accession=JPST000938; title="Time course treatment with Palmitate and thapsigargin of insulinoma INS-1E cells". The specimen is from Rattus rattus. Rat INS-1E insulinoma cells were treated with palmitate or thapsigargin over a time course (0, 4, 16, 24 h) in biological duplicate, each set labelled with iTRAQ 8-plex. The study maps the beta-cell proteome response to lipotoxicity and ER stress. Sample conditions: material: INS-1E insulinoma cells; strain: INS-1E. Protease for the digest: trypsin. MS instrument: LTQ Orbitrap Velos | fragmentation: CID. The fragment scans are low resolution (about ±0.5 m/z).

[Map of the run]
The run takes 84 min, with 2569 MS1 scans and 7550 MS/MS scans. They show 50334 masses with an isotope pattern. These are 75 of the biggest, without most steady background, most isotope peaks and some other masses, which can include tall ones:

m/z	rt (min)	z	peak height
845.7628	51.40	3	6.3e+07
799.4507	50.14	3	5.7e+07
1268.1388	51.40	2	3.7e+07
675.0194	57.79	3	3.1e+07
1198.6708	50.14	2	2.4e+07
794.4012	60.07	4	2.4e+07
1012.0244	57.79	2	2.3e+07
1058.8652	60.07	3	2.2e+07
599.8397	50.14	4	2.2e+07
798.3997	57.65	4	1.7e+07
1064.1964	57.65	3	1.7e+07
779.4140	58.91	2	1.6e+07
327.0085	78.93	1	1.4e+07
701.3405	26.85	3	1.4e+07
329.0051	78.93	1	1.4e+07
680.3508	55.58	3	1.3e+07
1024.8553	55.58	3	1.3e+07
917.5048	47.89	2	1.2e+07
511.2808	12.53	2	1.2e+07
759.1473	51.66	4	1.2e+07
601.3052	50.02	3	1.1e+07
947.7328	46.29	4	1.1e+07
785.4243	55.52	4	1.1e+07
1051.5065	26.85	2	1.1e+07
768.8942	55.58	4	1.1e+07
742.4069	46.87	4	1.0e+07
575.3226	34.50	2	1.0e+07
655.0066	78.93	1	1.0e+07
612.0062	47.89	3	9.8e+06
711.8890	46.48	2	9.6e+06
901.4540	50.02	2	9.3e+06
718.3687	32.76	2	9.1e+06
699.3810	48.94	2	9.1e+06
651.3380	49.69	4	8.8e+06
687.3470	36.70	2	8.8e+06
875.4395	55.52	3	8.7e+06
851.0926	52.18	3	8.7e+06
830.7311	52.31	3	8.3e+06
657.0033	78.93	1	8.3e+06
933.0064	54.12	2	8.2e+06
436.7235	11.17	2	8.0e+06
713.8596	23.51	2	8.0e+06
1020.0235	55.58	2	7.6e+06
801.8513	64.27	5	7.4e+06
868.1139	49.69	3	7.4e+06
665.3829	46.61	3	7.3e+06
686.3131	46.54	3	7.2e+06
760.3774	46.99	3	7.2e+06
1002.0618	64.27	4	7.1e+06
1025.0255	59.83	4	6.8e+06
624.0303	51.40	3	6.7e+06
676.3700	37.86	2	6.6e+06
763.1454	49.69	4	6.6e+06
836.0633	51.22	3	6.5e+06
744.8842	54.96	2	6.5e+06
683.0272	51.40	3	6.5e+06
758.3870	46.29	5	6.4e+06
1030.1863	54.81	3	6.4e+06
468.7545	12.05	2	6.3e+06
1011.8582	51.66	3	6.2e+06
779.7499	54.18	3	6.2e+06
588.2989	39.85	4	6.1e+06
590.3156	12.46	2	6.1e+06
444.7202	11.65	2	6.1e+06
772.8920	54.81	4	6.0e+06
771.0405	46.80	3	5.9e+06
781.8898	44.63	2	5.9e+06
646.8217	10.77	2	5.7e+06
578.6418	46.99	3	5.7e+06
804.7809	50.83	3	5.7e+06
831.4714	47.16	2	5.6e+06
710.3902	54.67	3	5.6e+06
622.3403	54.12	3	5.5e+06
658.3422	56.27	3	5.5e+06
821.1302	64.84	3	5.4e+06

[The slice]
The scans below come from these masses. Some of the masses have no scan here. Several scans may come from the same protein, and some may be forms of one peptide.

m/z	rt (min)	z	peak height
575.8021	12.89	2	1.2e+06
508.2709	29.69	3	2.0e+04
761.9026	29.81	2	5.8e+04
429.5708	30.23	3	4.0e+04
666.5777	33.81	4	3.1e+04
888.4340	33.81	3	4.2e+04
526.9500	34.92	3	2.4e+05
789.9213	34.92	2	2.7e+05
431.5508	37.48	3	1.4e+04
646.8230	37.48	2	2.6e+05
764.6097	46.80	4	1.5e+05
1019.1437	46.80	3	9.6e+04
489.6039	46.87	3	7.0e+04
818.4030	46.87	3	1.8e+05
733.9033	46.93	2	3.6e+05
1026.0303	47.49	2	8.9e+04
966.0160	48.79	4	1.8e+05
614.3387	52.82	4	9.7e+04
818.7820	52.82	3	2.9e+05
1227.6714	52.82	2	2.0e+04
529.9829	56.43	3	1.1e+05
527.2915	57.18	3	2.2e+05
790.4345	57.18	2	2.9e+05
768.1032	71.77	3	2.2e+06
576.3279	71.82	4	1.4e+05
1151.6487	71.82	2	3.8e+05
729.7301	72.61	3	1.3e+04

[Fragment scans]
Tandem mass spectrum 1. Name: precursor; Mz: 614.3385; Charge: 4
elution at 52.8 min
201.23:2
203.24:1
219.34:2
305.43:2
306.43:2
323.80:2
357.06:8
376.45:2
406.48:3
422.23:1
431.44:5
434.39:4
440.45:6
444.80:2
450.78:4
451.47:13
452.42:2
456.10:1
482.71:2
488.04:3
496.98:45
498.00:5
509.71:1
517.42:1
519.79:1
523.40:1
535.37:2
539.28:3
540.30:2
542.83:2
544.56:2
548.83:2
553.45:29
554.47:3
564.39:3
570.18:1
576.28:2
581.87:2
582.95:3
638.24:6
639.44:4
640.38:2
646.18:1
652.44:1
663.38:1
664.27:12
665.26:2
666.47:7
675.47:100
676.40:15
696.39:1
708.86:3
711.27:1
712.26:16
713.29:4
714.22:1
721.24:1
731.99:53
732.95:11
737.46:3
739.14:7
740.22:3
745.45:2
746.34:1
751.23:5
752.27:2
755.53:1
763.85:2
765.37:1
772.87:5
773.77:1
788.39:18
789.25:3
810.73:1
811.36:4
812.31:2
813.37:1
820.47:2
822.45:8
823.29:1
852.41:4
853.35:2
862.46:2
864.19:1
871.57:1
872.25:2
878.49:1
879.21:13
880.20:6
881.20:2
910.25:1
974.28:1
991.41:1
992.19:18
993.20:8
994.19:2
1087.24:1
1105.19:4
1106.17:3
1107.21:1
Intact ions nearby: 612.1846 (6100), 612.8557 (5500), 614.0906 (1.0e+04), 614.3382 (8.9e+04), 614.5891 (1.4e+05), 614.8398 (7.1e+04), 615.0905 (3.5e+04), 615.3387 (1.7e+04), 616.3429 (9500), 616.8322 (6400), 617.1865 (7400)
Leading candidate: (itraq8)-ETESQLLPDVGAVVTC(cam)K(itraq8) 0.99
From: Exosome complex component CSL4 (Exosc1, A6JH93, Rattus norvegicus)
Peak labels:
| m/z | ion |
|---|---|
| 712.26 | y3 |
| 357.06 | y3++ |
| 811.36 | y4 |
| 675.47 | y10++ |
| 731.99 | y11++ |
| 788.39 | y12++ |
| 852.41 | y13++ |
| 664.27 | b3 |
| 751.23 | b4 |
| 879.21 | b5 |
| 496.98 | b6++ |
| 553.45 | b7++ |
| 708.86 | b10++ |
| 737.46 | b11++ |
| 772.87 | b12++ |
| 822.45 | b13++ |
| 665.26 | b3 M+1 |
| 713.29 | y3 M+1 |
| 752.27 | b4 M+1 |
| 812.31 | y4 M+1 |
| 880.20 | b5 M+1 |

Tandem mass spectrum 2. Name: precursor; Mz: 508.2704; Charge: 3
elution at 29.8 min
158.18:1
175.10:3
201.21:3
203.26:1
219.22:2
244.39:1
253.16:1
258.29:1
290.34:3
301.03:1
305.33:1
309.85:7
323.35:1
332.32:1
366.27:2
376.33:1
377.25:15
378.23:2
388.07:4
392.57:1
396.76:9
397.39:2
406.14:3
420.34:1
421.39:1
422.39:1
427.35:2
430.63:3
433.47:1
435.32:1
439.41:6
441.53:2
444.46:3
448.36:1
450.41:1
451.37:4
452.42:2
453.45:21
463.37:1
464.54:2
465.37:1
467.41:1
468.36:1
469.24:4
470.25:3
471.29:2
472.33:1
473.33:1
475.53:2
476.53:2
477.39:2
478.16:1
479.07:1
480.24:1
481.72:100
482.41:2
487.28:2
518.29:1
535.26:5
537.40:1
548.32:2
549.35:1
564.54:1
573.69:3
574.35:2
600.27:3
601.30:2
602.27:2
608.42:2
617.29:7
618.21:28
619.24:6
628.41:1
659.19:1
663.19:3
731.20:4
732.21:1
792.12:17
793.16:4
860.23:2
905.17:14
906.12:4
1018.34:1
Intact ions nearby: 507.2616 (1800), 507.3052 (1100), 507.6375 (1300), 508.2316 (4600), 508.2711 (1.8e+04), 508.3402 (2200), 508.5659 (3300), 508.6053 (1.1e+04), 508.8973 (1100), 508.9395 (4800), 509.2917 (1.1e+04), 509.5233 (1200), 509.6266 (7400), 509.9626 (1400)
Leading candidate: (itraq8)-TEQEIIQSDR 0.99
From: Tuftelin-interacting protein 11 (Tfip11, Q5U2Y6, Rattus norvegicus)
Peak labels:
| m/z | ion |
|---|---|
| 175.10 | y1 |
| 377.25 | y3 |
| 618.21 | y5 |
| 309.85 | y5++ |
| 731.20 | y6 |
| 430.63 | y7++ |
| 406.14 | b1 |
| 535.26 | b2 |
| 663.19 | b3 |
| 792.12 | b4 |
| 396.76 | b4++ |
| 905.17 | b5 |
| 453.45 | b5++ |
| 617.29 | b8++ |
| 600.27 | y5-H2O |
| 619.24 | y5 M+1 |
| 732.21 | y6 M+1 |
| 793.16 | b4 M+1 |
| 906.12 | b5 M+1 |

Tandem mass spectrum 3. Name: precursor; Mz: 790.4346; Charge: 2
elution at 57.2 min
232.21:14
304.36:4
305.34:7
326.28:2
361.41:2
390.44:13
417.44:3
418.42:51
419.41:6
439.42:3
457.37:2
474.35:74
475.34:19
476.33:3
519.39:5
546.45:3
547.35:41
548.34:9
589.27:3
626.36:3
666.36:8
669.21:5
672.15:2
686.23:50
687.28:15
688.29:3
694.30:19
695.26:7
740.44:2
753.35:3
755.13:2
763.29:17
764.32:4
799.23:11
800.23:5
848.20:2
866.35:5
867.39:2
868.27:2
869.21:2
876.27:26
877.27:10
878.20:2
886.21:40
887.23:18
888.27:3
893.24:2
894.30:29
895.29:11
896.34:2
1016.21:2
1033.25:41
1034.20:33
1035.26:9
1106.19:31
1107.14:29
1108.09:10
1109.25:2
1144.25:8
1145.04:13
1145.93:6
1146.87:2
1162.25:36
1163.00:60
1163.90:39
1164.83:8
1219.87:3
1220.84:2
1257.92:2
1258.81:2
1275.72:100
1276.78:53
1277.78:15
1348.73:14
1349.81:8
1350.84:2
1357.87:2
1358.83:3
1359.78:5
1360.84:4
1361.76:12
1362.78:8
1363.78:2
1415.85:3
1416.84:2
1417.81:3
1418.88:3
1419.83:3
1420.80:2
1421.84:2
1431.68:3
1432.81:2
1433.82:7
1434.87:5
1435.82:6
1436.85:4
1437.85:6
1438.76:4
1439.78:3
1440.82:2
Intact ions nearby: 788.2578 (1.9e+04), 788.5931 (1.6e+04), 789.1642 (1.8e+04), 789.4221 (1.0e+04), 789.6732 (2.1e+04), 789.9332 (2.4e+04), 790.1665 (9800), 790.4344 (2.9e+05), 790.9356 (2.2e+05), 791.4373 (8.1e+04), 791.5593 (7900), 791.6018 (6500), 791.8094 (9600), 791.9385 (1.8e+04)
Leading candidate: (itraq8)-IEFSLPDLEGR 0.99
From: 26S proteasome regulatory subunit 7 (Psmc2, Q63347, Rattus norvegicus)
Peak labels:
| m/z | ion |
|---|---|
| 232.21 | y2 |
| 474.35 | y4 |
| 589.27 | y5 |
| 686.23 | y6 |
| 799.23 | y7 |
| 886.21 | y8 |
| 1033.25 | y9 |
| 1162.25 | y10 |
| 418.42 | b1 |
| 547.35 | b2 |
| 694.30 | b3 |
| 894.30 | b5 |
| 1348.73 | b9 |
| 669.21 | y6-NH3 |
| 763.29 | b4-H2O |
| 876.27 | b5-H2O |
| 390.44 | a1 |
| 519.39 | a2 |
| 666.36 | a3 |
| 753.35 | a4 |
| 419.41 | b1 M+1 |
| 475.34 | y4 M+1 |
| 548.34 | b2 M+1 |
| 687.28 | y6 M+1 |
| 695.26 | b3 M+1 |
| 764.32 | b4-H2O M+1 |
| 800.23 | y7 M+1 |
| 877.27 | b5-H2O M+1 |
| 887.23 | y8 M+1 |
| 895.29 | b5 M+1 |
| 1034.20 | y9 M+1 |
| 1349.81 | b9 M+1 |

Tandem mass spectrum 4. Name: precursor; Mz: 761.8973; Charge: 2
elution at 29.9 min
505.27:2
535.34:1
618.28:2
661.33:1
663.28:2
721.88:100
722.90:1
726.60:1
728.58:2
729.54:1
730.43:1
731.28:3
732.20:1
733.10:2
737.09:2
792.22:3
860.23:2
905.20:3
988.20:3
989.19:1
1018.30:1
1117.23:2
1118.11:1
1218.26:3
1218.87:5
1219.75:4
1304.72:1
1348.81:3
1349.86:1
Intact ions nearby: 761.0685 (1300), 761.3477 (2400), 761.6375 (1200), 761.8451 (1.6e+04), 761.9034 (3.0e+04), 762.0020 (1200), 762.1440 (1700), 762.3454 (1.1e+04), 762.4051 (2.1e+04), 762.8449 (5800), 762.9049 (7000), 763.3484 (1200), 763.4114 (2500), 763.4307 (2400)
The same neutral mass as scan 2, at another charge and at about the same time. The peaks in common include that scan's b4, b5, y5 and y6.
Leading candidate: (itraq8)-TEQEIIQSDR 0.90
From: Tuftelin-interacting protein 11 (Tfip11, Q5U2Y6, Rattus norvegicus)
Peak labels:
| m/z | ion |
|---|---|
| 618.28 | y5 |
| 731.28 | y6 |
| 988.20 | y8 |
| 1117.23 | y9 |
| 792.22 | b4 |
| 905.20 | b5 |
| 732.20 | y6 M+1 |
| 989.19 | y8 M+1 |
| 1118.11 | y9 M+1 |

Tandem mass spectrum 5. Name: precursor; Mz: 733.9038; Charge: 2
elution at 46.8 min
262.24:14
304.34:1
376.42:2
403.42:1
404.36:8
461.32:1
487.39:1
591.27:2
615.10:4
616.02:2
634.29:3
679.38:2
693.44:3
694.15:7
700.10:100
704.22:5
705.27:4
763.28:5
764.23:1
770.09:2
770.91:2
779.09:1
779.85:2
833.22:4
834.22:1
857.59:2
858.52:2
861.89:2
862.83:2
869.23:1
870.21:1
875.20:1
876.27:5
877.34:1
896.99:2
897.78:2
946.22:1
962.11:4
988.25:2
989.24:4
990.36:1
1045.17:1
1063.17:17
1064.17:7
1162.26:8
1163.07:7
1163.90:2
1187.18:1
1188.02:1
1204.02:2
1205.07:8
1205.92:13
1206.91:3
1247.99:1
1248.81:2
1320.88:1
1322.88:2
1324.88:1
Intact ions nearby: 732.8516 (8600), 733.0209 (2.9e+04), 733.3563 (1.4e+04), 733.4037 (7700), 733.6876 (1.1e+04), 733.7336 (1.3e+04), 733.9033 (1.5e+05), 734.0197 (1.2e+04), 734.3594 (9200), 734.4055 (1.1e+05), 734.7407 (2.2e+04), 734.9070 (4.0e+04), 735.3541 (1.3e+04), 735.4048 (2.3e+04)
Leading candidate: (itraq8)-VTEELLTDSR 0.99
From: Signal recognition particle subunit SRP68 (Srp68, A0A8I6G2B2, Rattus norvegicus)
Peak labels:
| m/z | ion |
|---|---|
| 262.24 | y2 |
| 704.22 | y6 |
| 833.22 | y7 |
| 1063.17 | y9 |
| 404.36 | b1 |
| 634.29 | b3 |
| 763.28 | b4 |
| 876.27 | b5 |
| 989.24 | b6 |
| 858.52 | b5-H2O |
| 764.23 | b4 M+1 |
| 834.22 | y7 M+1 |
| 877.34 | b5 M+1 |
| 990.36 | b6 M+1 |
| 1064.17 | y9 M+1 |

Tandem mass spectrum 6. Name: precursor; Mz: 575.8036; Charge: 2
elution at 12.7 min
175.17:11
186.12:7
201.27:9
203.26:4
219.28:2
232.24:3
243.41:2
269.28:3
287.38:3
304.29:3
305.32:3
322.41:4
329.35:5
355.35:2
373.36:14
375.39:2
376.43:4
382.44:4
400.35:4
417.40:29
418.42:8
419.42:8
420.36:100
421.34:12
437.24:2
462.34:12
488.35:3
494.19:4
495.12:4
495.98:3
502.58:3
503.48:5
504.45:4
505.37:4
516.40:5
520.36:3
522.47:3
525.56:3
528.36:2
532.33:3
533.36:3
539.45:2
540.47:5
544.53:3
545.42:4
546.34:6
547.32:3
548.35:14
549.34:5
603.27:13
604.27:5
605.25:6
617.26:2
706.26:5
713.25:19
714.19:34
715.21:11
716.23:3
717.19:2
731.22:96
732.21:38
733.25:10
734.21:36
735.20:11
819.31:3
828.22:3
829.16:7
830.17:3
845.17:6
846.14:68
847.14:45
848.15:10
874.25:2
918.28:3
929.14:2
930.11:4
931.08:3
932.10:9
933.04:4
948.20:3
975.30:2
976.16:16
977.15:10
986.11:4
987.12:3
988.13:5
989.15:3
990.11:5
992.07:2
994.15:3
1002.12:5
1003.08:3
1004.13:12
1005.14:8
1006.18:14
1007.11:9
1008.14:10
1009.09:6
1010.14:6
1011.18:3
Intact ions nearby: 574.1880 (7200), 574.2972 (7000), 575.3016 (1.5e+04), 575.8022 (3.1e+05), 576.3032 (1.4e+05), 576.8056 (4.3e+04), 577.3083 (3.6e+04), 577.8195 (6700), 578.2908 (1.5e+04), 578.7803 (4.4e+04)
Leading candidate: (itraq8)-DQGELER 0.99
From: Myosin-9 (Myh9, Q62812, Rattus norvegicus)
Peak labels:
| m/z | ion |
|---|---|
| 175.17 | y1 |
| 417.40 | y3 |
| 546.34 | y4 |
| 603.27 | y5 |
| 731.22 | y6 |
| 420.36 | b1 |
| 548.35 | b2 |
| 605.25 | b3 |
| 734.21 | b4 |
| 713.25 | y6-H2O |
| 520.36 | a2 |
| 418.42 | y3 M+1 |
| 421.34 | b1 M+1 |
| 547.32 | y4 M+1 |
| 549.34 | b2 M+1 |
| 604.27 | y5 M+1 |
| 732.21 | y6 M+1 |
| 735.20 | b4 M+1 |

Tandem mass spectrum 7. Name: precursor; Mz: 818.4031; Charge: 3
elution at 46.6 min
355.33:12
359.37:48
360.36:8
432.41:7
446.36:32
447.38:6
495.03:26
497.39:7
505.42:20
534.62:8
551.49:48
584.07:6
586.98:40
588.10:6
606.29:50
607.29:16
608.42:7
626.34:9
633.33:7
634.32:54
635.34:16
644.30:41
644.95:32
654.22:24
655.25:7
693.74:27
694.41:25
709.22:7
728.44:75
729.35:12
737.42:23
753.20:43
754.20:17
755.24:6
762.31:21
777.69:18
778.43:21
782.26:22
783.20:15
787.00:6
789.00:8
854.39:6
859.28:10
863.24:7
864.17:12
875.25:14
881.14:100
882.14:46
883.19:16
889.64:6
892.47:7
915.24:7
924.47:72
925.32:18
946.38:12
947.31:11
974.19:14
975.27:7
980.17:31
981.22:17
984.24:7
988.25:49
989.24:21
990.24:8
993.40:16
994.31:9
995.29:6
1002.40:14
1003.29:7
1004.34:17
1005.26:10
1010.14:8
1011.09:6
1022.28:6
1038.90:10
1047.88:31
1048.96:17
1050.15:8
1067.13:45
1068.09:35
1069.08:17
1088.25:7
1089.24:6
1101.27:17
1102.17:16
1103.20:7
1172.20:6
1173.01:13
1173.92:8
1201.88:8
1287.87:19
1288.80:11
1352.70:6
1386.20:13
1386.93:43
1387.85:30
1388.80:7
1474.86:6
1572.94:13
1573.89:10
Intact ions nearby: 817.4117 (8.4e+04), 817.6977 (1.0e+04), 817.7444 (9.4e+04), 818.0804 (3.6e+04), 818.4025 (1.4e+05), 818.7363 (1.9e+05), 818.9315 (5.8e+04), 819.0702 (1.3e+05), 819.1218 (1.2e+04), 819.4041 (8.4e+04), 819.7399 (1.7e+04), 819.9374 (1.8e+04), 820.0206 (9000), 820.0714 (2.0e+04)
Leading candidate: (itraq8)-SLEPQEIADVSVQM(ox)C(cam)SPSR 0.99
From: Protein ILRUN (Ilrun, A0A8J8XEJ8, Rattus norvegicus)
Peak labels:
| m/z | ion |
|---|---|
| 359.37 | y3 |
| 446.36 | y4 |
| 753.20 | y6 |
| 881.14 | y7 |
| 980.17 | y8 |
| 1352.70 | y12 |
| 505.42 | b2 |
| 634.32 | b3 |
| 859.28 | b5 |
| 988.25 | b6 |
| 551.49 | b7++ |
| 586.98 | b8++ |
| 644.30 | b9++ |
| 693.74 | b10++ |
| 737.42 | b11++ |
| 1572.94 | b12 |
| 787.00 | b12++ |
| 924.47 | b14++ |
| 1004.34 | b15++ |
| 1047.88 | b16++ |
| 863.24 | y7-H2O |
| 864.17 | y7-NH3 |
| 728.44 | b11-H2O++ |
| 1038.90 | b16-H2O++ |
| 606.29 | y5 or a3 |
| 360.36 | y3 M+1 |
| 447.38 | y4 M+1 |
| 635.34 | b3 M+1 |
| 754.20 | y6 M+1 |
| 882.14 | y7 M+1 |
| 981.22 | y8 M+1 |
| 989.24 | b6 M+1 |
| 1573.89 | b12 M+1 |

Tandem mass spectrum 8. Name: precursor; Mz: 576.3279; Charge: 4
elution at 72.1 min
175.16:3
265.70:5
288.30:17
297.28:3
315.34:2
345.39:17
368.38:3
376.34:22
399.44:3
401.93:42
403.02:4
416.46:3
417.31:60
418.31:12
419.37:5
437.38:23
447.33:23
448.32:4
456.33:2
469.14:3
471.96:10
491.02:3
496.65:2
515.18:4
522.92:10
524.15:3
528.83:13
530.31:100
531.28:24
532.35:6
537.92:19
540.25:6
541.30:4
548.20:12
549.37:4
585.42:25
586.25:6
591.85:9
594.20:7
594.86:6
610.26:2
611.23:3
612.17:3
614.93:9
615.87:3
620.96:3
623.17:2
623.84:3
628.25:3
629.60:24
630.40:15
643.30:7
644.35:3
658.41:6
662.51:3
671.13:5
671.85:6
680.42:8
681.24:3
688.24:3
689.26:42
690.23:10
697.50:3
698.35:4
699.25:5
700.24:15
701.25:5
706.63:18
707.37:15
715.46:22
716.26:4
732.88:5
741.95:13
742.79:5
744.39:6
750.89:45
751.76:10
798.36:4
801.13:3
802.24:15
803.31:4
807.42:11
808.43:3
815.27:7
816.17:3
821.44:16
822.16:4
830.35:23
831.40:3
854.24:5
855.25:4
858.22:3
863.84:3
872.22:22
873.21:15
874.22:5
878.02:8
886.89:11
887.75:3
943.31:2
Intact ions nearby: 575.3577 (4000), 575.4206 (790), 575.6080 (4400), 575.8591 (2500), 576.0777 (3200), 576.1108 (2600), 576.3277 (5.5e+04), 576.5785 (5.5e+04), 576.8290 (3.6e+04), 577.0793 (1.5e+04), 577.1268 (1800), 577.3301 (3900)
Leading candidate: (itraq8)-AAELIANSLATAGDGLIELR 0.99
From: Prohibitin 1 (Phb1, P67779, Rattus norvegicus)
Peak labels:
| m/z | ion |
|---|---|
| 175.16 | y1 |
| 288.30 | y2 |
| 417.31 | y3 |
| 530.31 | y4 |
| 643.30 | y5 |
| 700.24 | y6 |
| 872.22 | y8 |
| 522.92 | y10++ |
| 614.93 | y12++ |
| 715.46 | y14++ |
| 750.89 | y15++ |
| 807.42 | y16++ |
| 376.34 | b1 |
| 447.33 | b2 |
| 689.26 | b4 |
| 401.93 | b5++ |
| 830.35 | b15++ |
| 886.89 | b16++ |
| 741.95 | y15-H2O++ |
| 821.44 | b15-H2O++ |
| 548.20 | a3 |
| 802.24 | b5 or b14++ |
| 418.31 | y3 M+1 |
| 448.32 | b2 M+1 |
| 531.28 | y4 M+1 |
| 644.35 | y5 M+1 |
| 690.23 | b4 M+1 |
| 701.25 | y6 M+1 |
| 873.21 | y8 M+1 |

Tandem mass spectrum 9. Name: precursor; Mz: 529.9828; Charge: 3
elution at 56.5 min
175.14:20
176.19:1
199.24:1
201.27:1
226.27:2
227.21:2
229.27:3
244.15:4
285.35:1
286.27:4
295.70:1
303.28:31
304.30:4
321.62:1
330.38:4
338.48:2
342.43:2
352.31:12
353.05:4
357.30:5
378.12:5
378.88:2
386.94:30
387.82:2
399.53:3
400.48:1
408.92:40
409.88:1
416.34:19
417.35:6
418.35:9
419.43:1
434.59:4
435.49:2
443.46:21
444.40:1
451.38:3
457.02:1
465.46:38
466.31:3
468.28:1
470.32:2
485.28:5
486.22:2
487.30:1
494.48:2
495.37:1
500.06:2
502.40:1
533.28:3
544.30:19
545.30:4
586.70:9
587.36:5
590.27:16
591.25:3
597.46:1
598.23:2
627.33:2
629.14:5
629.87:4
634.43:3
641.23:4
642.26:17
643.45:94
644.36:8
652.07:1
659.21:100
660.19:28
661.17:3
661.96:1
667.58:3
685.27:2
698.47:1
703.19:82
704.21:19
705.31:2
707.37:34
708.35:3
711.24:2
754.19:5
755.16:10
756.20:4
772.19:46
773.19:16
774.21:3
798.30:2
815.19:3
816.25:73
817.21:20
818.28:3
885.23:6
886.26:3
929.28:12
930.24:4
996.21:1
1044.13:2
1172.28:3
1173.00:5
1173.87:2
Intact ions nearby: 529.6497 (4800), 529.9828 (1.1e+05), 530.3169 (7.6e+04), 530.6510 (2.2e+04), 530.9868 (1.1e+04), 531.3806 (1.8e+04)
Leading candidate: (itraq8)-IDGLLIDQIQR 0.99
From: Mitochondrial ribosomal protein S22 (Mrps22, Q0D2L2, Rattus norvegicus)
Peak labels:
| m/z | ion |
|---|---|
| 175.14 | y1 |
| 303.28 | y2 |
| 416.34 | y3 |
| 544.30 | y4 |
| 659.21 | y5 |
| 330.38 | y5++ |
| 772.19 | y6 |
| 386.94 | y6++ |
| 443.46 | y7++ |
| 418.35 | b1 |
| 533.28 | b2 |
| 590.27 | b3 |
| 703.19 | b4 |
| 352.31 | b4++ |
| 816.25 | b5 |
| 408.92 | b5++ |
| 929.28 | b6 |
| 465.46 | b6++ |
| 586.70 | b8++ |
| 643.45 | b9++ |
| 707.37 | b10++ |
| 642.26 | y5-NH3 |
| 685.27 | b4-H2O |
| 417.35 | y3 M+1 |
| 419.43 | b1 M+1 |
| 545.30 | y4 M+1 |
| 591.25 | b3 M+1 |
| 660.19 | y5 M+1 |
| 704.21 | b4 M+1 |
| 773.19 | y6 M+1 |
| 817.21 | b5 M+1 |
| 930.24 | b6 M+1 |

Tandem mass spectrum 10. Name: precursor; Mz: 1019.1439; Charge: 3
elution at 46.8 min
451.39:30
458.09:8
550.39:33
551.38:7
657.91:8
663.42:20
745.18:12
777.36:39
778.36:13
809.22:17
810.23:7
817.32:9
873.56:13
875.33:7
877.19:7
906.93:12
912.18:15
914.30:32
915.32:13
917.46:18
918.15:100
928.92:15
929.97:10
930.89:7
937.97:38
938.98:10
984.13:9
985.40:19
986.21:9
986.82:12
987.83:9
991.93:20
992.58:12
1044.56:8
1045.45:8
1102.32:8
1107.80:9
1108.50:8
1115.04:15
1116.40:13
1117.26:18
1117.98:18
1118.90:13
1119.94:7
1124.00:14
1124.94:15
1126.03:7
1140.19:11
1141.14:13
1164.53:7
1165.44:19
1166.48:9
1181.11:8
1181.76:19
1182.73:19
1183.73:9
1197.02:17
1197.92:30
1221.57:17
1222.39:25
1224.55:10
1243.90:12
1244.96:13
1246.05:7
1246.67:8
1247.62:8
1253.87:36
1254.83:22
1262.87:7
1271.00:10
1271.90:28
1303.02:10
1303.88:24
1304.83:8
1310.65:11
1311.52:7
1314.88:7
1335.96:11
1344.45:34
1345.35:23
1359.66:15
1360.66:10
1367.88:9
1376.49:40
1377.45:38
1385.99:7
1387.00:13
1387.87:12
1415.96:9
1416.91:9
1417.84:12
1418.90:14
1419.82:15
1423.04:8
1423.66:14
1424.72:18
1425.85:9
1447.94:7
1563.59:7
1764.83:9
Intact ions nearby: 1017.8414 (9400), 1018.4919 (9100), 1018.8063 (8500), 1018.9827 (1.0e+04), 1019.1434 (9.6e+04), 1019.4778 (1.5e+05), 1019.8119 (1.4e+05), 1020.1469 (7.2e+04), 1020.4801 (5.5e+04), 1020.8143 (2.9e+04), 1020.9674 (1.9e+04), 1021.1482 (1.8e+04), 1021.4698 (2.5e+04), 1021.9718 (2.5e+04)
Leading candidate: (ac)-M(ox)DGYQRPC(cam)DEIGFNAEEAHNIVK(itraq8) 0.99
From: Dynein light chain Tctex-type 3 (Dynlt3, Q5XI90, Rattus norvegicus)
Peak labels:
| m/z | ion |
|---|---|
| 451.39 | y1 |
| 550.39 | y2 |
| 663.42 | y3 |
| 777.36 | y4 |
| 914.30 | y5 |
| 985.40 | y6 |
| 1314.88 | y9 |
| 657.91 | y9++ |
| 817.32 | y12++ |
| 873.56 | y13++ |
| 937.97 | y14++ |
| 1124.00 | y17++ |
| 1376.49 | y21++ |
| 918.15 | y21+++ |
| 809.22 | b6 |
| 1423.66 | b11 |
| 906.93 | b15++ |
| 1140.19 | b19++ |
| 1197.02 | b20++ |
| 1253.87 | b21++ |
| 1303.02 | b22++ |
| 1164.53 | b9-NH3 |
| 551.38 | y2 M+1 |
| 778.36 | y4 M+1 |
| 810.23 | b6 M+1 |
| 915.32 | y5 M+1 |
| 986.21 | y6 M+1 |

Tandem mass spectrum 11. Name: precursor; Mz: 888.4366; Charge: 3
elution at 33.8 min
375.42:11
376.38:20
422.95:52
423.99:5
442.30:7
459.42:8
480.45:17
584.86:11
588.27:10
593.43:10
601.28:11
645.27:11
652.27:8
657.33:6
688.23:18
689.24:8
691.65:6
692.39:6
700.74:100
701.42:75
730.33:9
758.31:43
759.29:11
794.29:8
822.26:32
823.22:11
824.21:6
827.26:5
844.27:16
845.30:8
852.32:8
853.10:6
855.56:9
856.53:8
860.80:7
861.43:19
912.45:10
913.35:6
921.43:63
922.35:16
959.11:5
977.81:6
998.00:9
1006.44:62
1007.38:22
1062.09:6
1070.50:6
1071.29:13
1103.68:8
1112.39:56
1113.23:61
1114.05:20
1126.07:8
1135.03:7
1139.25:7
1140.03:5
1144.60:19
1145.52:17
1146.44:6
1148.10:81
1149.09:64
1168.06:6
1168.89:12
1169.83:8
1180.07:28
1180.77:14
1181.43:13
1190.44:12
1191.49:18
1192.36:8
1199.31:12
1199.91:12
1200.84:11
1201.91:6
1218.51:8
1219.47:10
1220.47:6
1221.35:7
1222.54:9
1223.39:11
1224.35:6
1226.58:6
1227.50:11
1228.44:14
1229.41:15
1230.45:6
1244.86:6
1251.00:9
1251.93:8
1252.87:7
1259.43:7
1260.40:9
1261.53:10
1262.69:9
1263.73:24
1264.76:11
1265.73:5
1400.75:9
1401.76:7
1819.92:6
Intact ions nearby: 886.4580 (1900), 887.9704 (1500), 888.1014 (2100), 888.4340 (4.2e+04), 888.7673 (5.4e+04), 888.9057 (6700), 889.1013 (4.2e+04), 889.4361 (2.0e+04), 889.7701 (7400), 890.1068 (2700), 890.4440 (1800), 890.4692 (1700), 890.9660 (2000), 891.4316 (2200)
Leading candidate: (itraq8)-AM(ox)EGIPTQDSQPEDRSPELSR 0.99
From: TRAF-type zinc finger domain-containing protein 1 (Trafd1, Q99MM4, Rattus norvegicus)
Peak labels:
| m/z | ion |
|---|---|
| 601.28 | y5 |
| 688.23 | y6 |
| 844.27 | y7 |
| 422.95 | y7++ |
| 480.45 | y8++ |
| 593.43 | y10++ |
| 657.33 | y11++ |
| 1400.75 | y12 |
| 700.74 | y12++ |
| 758.31 | y13++ |
| 921.43 | y16++ |
| 977.81 | y17++ |
| 1006.44 | y18++ |
| 1144.60 | y20++ |
| 652.27 | b3 |
| 1244.86 | b20++ |
| 827.26 | y7-NH3 |
| 1070.50 | y9-H2O |
| 912.45 | y16-H2O++ |
| 1062.09 | y19-H2O++ |
| 794.29 | a5 |
| 822.26 | b5 or y14++ |
| 689.24 | y6 M+1 |
| 845.30 | y7 M+1 |
| 1401.76 | y12 M+1 |

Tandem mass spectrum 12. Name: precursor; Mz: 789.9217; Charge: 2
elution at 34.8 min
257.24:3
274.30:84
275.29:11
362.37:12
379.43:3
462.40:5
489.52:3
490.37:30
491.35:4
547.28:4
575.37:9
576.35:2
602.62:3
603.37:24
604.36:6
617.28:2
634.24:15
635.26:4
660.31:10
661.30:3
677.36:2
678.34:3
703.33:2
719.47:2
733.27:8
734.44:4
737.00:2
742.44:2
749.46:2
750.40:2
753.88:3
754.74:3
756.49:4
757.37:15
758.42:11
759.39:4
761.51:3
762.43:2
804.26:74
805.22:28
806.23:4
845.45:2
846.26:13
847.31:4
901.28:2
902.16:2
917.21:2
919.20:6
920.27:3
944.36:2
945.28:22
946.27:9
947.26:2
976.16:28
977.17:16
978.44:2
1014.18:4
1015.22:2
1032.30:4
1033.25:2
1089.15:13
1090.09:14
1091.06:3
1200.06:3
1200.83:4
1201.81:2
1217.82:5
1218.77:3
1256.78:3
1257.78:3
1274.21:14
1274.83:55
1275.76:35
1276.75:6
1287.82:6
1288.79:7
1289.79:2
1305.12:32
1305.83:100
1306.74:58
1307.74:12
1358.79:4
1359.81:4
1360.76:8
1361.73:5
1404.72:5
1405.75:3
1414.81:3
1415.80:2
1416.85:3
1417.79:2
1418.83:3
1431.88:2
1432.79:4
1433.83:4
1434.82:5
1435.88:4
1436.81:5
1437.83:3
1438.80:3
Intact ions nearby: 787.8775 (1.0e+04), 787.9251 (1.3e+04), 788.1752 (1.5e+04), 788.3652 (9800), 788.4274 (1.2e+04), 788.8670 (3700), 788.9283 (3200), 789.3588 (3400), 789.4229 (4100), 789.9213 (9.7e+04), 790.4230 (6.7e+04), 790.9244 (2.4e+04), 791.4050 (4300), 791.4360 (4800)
Leading candidate: (itraq8)-GQLGDAVSGTDVR 0.99
From: LIM and calponin homology domains 1 (Limch1, A0A8I5XVC5, Rattus norvegicus)
Peak labels:
| m/z | ion |
|---|---|
| 274.30 | y2 |
| 547.28 | y5 |
| 634.24 | y6 |
| 733.27 | y7 |
| 804.26 | y8 |
| 976.16 | y10 |
| 362.37 | b1 |
| 603.37 | b3 |
| 660.31 | b4 |
| 846.26 | b6 |
| 945.28 | b7 |
| 1305.83 | b11 |
| 1404.72 | b12 |
| 617.28 | y6-NH3 |
| 901.28 | y9-H2O |
| 757.37 | b5-H2O |
| 575.37 | a3 |
| 490.37 | y4 or b2 |
| 604.36 | b3 M+1 |
| 635.26 | y6 M+1 |
| 661.30 | b4 M+1 |
| 734.44 | y7 M+1 |
| 805.22 | y8 M+1 |
| 847.31 | b6 M+1 |
| 946.27 | b7 M+1 |
| 977.17 | y10 M+1 |
| 1306.74 | b11 M+1 |
| 1405.75 | b12 M+1 |

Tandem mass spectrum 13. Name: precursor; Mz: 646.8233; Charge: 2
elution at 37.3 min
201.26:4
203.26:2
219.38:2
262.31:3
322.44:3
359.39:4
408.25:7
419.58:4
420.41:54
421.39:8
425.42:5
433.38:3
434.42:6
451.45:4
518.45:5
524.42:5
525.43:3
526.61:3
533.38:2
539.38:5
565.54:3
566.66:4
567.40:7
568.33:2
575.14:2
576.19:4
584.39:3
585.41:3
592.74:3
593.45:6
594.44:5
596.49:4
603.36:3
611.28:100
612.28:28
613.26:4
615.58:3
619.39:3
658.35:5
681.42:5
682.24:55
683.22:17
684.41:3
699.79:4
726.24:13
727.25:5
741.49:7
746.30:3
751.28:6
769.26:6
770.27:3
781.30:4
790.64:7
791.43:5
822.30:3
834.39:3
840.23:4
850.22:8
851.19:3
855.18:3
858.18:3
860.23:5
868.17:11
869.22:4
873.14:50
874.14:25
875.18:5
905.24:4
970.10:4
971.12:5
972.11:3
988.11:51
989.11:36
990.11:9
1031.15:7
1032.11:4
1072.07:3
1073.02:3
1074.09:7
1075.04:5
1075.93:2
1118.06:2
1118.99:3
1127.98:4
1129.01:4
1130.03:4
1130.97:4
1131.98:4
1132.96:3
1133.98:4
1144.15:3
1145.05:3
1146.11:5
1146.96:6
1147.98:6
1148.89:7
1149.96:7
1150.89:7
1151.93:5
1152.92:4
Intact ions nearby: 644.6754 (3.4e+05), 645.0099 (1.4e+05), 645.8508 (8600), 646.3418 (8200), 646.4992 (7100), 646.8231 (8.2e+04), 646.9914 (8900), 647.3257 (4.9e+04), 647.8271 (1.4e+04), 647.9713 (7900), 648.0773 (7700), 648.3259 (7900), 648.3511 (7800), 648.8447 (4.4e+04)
Leading candidate: (itraq8)-DFDSVYSR 0.99
From: Small G protein signaling modulator 3 (Sgsm3, Q6P6R7, Rattus norvegicus)
Peak labels:
| m/z | ion |
|---|---|
| 611.28 | y5 |
| 726.24 | y6 |
| 873.14 | y7 |
| 420.41 | b1 |
| 682.24 | b3 |
| 769.26 | b4 |
| 868.17 | b5 |
| 751.28 | b4-H2O |
| 421.39 | b1 M+1 |
| 612.28 | y5 M+1 |
| 683.22 | b3 M+1 |
| 727.25 | y6 M+1 |
| 770.27 | b4 M+1 |
| 869.22 | b5 M+1 |
| 874.14 | y7 M+1 |

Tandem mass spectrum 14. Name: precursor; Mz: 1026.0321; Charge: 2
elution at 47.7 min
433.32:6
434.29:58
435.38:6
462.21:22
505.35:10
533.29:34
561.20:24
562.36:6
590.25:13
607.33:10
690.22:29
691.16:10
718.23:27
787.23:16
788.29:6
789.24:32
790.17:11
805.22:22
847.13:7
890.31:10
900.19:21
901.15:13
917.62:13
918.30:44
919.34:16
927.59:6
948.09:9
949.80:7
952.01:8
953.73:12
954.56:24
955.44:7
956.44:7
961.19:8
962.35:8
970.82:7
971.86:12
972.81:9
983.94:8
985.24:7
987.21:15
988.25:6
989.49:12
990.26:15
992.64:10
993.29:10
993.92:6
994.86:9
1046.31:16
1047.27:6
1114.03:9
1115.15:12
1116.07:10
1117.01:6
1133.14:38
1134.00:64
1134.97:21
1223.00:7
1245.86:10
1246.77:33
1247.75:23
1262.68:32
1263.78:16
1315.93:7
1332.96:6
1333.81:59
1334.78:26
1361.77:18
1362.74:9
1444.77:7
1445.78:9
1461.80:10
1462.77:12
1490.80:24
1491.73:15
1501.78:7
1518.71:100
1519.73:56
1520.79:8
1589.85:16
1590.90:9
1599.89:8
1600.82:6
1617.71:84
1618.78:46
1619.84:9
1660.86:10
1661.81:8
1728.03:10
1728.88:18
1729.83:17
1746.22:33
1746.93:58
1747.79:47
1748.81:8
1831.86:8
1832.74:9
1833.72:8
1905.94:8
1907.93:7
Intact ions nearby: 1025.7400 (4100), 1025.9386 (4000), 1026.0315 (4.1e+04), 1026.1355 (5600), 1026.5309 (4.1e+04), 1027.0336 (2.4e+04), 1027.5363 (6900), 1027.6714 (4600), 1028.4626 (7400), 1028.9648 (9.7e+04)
Leading candidate: (itraq8)-EVGQSLSQEVEVASER 0.99
From: Alanine--tRNA ligase, mitochondrial (Aars2, D3ZX08, Rattus norvegicus)
Peak labels:
| m/z | ion |
|---|---|
| 462.21 | y4 |
| 561.20 | y5 |
| 690.22 | y6 |
| 789.24 | y7 |
| 918.30 | y8 |
| 1046.31 | y9 |
| 1133.14 | y10 |
| 1246.77 | y11 |
| 1333.81 | y12 |
| 1461.80 | y13 |
| 1518.71 | y14 |
| 1617.71 | y15 |
| 434.29 | b1 |
| 533.29 | b2 |
| 590.25 | b3 |
| 718.23 | b4 |
| 805.22 | b5 |
| 1262.68 | b9 |
| 1361.77 | b10 |
| 1490.80 | b11 |
| 1589.85 | b12 |
| 1660.86 | b13 |
| 1444.77 | y13-NH3 |
| 1501.78 | y14-NH3 |
| 1599.89 | y15-H2O |
| 787.23 | b5-H2O |
| 505.35 | a2 |
| 890.31 | a6 |
| 435.38 | b1 M+1 |
| 691.16 | y6 M+1 |
| 790.17 | y7 M+1 |
| 919.34 | y8 M+1 |
| 1047.27 | y9 M+1 |
| 1247.75 | y11 M+1 |
| 1263.78 | b9 M+1 |
| 1334.78 | y12 M+1 |
| 1362.74 | b10 M+1 |
| 1491.73 | b11 M+1 |
| 1519.73 | y14 M+1 |
| 1590.90 | b12 M+1 |
| 1618.78 | y15 M+1 |
| 1661.81 | b13 M+1 |

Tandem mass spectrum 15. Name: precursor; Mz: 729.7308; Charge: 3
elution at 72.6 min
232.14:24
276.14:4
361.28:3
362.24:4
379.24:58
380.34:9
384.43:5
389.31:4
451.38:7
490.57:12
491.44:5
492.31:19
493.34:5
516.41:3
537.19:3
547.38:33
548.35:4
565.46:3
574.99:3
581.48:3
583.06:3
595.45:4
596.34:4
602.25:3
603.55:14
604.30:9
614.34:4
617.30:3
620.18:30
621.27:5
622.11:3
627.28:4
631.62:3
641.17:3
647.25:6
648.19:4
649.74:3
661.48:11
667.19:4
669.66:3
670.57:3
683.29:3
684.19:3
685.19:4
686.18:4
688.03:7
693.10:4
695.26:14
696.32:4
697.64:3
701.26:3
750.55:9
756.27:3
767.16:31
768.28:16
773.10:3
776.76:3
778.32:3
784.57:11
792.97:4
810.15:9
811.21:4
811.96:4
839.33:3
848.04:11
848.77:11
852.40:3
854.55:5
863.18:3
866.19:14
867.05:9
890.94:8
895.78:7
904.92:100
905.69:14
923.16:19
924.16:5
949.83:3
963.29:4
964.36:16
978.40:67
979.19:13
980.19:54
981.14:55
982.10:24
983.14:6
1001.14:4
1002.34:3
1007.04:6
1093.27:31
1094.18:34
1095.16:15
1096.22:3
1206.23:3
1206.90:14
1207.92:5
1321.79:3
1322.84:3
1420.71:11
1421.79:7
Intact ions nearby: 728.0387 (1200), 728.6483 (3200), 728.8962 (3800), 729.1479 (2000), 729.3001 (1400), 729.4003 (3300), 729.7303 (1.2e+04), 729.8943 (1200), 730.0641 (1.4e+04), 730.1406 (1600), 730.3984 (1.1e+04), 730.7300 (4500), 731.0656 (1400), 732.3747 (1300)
Leading candidate: (itraq8)-GSFVDLGILDVM(ox)QIFGR 0.99
From: Activating signal cointegrator 1 complex subunit 3 (Ascc3, F1LPQ2, Rattus norvegicus)
Peak labels:
| m/z | ion |
|---|---|
| 232.14 | y2 |
| 379.24 | y3 |
| 492.31 | y4 |
| 620.18 | y5 |
| 767.16 | y6 |
| 866.19 | y7 |
| 981.14 | y8 |
| 1094.18 | y9 |
| 695.26 | b4 |
| 810.15 | b5 |
| 923.16 | b6 |
| 980.19 | b7 |
| 1093.27 | b8 |
| 547.38 | b8++ |
| 603.55 | b9++ |
| 661.48 | b10++ |
| 1420.71 | b11 |
| 784.57 | b12++ |
| 848.77 | b13++ |
| 904.92 | b14++ |
| 978.40 | b15++ |
| 964.36 | y8-NH3 |
| 380.34 | y3 M+1 |
| 493.34 | y4 M+1 |
| 621.27 | y5 M+1 |
| 696.32 | b4 M+1 |
| 768.28 | y6 M+1 |
| 811.21 | b5 M+1 |
| 867.05 | y7 M+1 |
| 924.16 | b6 M+1 |
| 982.10 | y8 M+1 |
| 1095.16 | y9 M+1 |
| 1421.79 | b11 M+1 |

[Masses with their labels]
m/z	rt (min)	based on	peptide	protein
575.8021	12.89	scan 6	(itraq8)-DQGELER	Myh9
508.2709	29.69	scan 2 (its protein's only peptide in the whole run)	(itraq8)-TEQEIIQSDR	Tfip11 (rests on one peptide)
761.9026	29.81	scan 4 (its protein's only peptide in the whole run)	(itraq8)-TEQEIIQSDR	Tfip11 (rests on one peptide)
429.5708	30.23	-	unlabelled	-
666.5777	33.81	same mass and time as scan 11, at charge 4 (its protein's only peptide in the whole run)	(itraq8)-AM(ox)EGIPTQDSQPEDRSPELSR	Trafd1 (rests on one peptide)
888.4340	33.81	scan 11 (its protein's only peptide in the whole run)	(itraq8)-AM(ox)EGIPTQDSQPEDRSPELSR	Trafd1 (rests on one peptide)
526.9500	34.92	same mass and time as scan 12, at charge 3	(itraq8)-GQLGDAVSGTDVR	Limch1
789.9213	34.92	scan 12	(itraq8)-GQLGDAVSGTDVR	Limch1
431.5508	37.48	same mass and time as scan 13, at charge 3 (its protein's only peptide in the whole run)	(itraq8)-DFDSVYSR	Sgsm3 (rests on one peptide)
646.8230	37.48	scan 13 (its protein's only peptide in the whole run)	(itraq8)-DFDSVYSR	Sgsm3 (rests on one peptide)
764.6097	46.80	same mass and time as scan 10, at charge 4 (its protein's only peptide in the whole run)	(ac)-M(ox)DGYQRPC(cam)DEIGFNAEEAHNIVK(itraq8)	Dynlt3 (rests on one peptide)
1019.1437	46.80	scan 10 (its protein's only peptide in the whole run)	(ac)-M(ox)DGYQRPC(cam)DEIGFNAEEAHNIVK(itraq8)	Dynlt3 (rests on one peptide)
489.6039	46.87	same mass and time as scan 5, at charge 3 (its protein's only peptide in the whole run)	(itraq8)-VTEELLTDSR	Srp68 (rests on one peptide)
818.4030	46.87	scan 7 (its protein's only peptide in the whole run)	(itraq8)-SLEPQEIADVSVQM(ox)C(cam)SPSR	Ilrun (rests on one peptide)
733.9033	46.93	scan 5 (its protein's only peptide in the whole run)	(itraq8)-VTEELLTDSR	Srp68 (rests on one peptide)
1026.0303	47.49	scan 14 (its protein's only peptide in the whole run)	(itraq8)-EVGQSLSQEVEVASER	Aars2 (rests on one peptide)
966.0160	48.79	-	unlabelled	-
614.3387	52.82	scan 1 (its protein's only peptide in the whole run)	(itraq8)-ETESQLLPDVGAVVTC(cam)K(itraq8)	Exosc1 (rests on one peptide)
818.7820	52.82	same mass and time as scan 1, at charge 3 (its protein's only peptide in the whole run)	(itraq8)-ETESQLLPDVGAVVTC(cam)K(itraq8)	Exosc1 (rests on one peptide)
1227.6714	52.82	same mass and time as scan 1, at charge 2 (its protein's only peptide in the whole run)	(itraq8)-ETESQLLPDVGAVVTC(cam)K(itraq8)	Exosc1 (rests on one peptide)
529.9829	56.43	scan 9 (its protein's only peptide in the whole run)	(itraq8)-IDGLLIDQIQR	Mrps22 (rests on one peptide)
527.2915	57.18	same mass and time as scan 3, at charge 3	(itraq8)-IEFSLPDLEGR	Psmc2
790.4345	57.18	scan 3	(itraq8)-IEFSLPDLEGR	Psmc2
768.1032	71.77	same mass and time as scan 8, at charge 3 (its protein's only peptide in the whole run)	(itraq8)-AAELIANSLATAGDGLIELR	Phb1 (rests on one peptide)
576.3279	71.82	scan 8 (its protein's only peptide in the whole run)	(itraq8)-AAELIANSLATAGDGLIELR	Phb1 (rests on one peptide)
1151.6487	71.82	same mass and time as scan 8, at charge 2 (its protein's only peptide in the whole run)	(itraq8)-AAELIANSLATAGDGLIELR	Phb1 (rests on one peptide)
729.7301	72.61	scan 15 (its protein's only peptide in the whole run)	(itraq8)-GSFVDLGILDVM(ox)QIFGR	Ascc3 (rests on one peptide)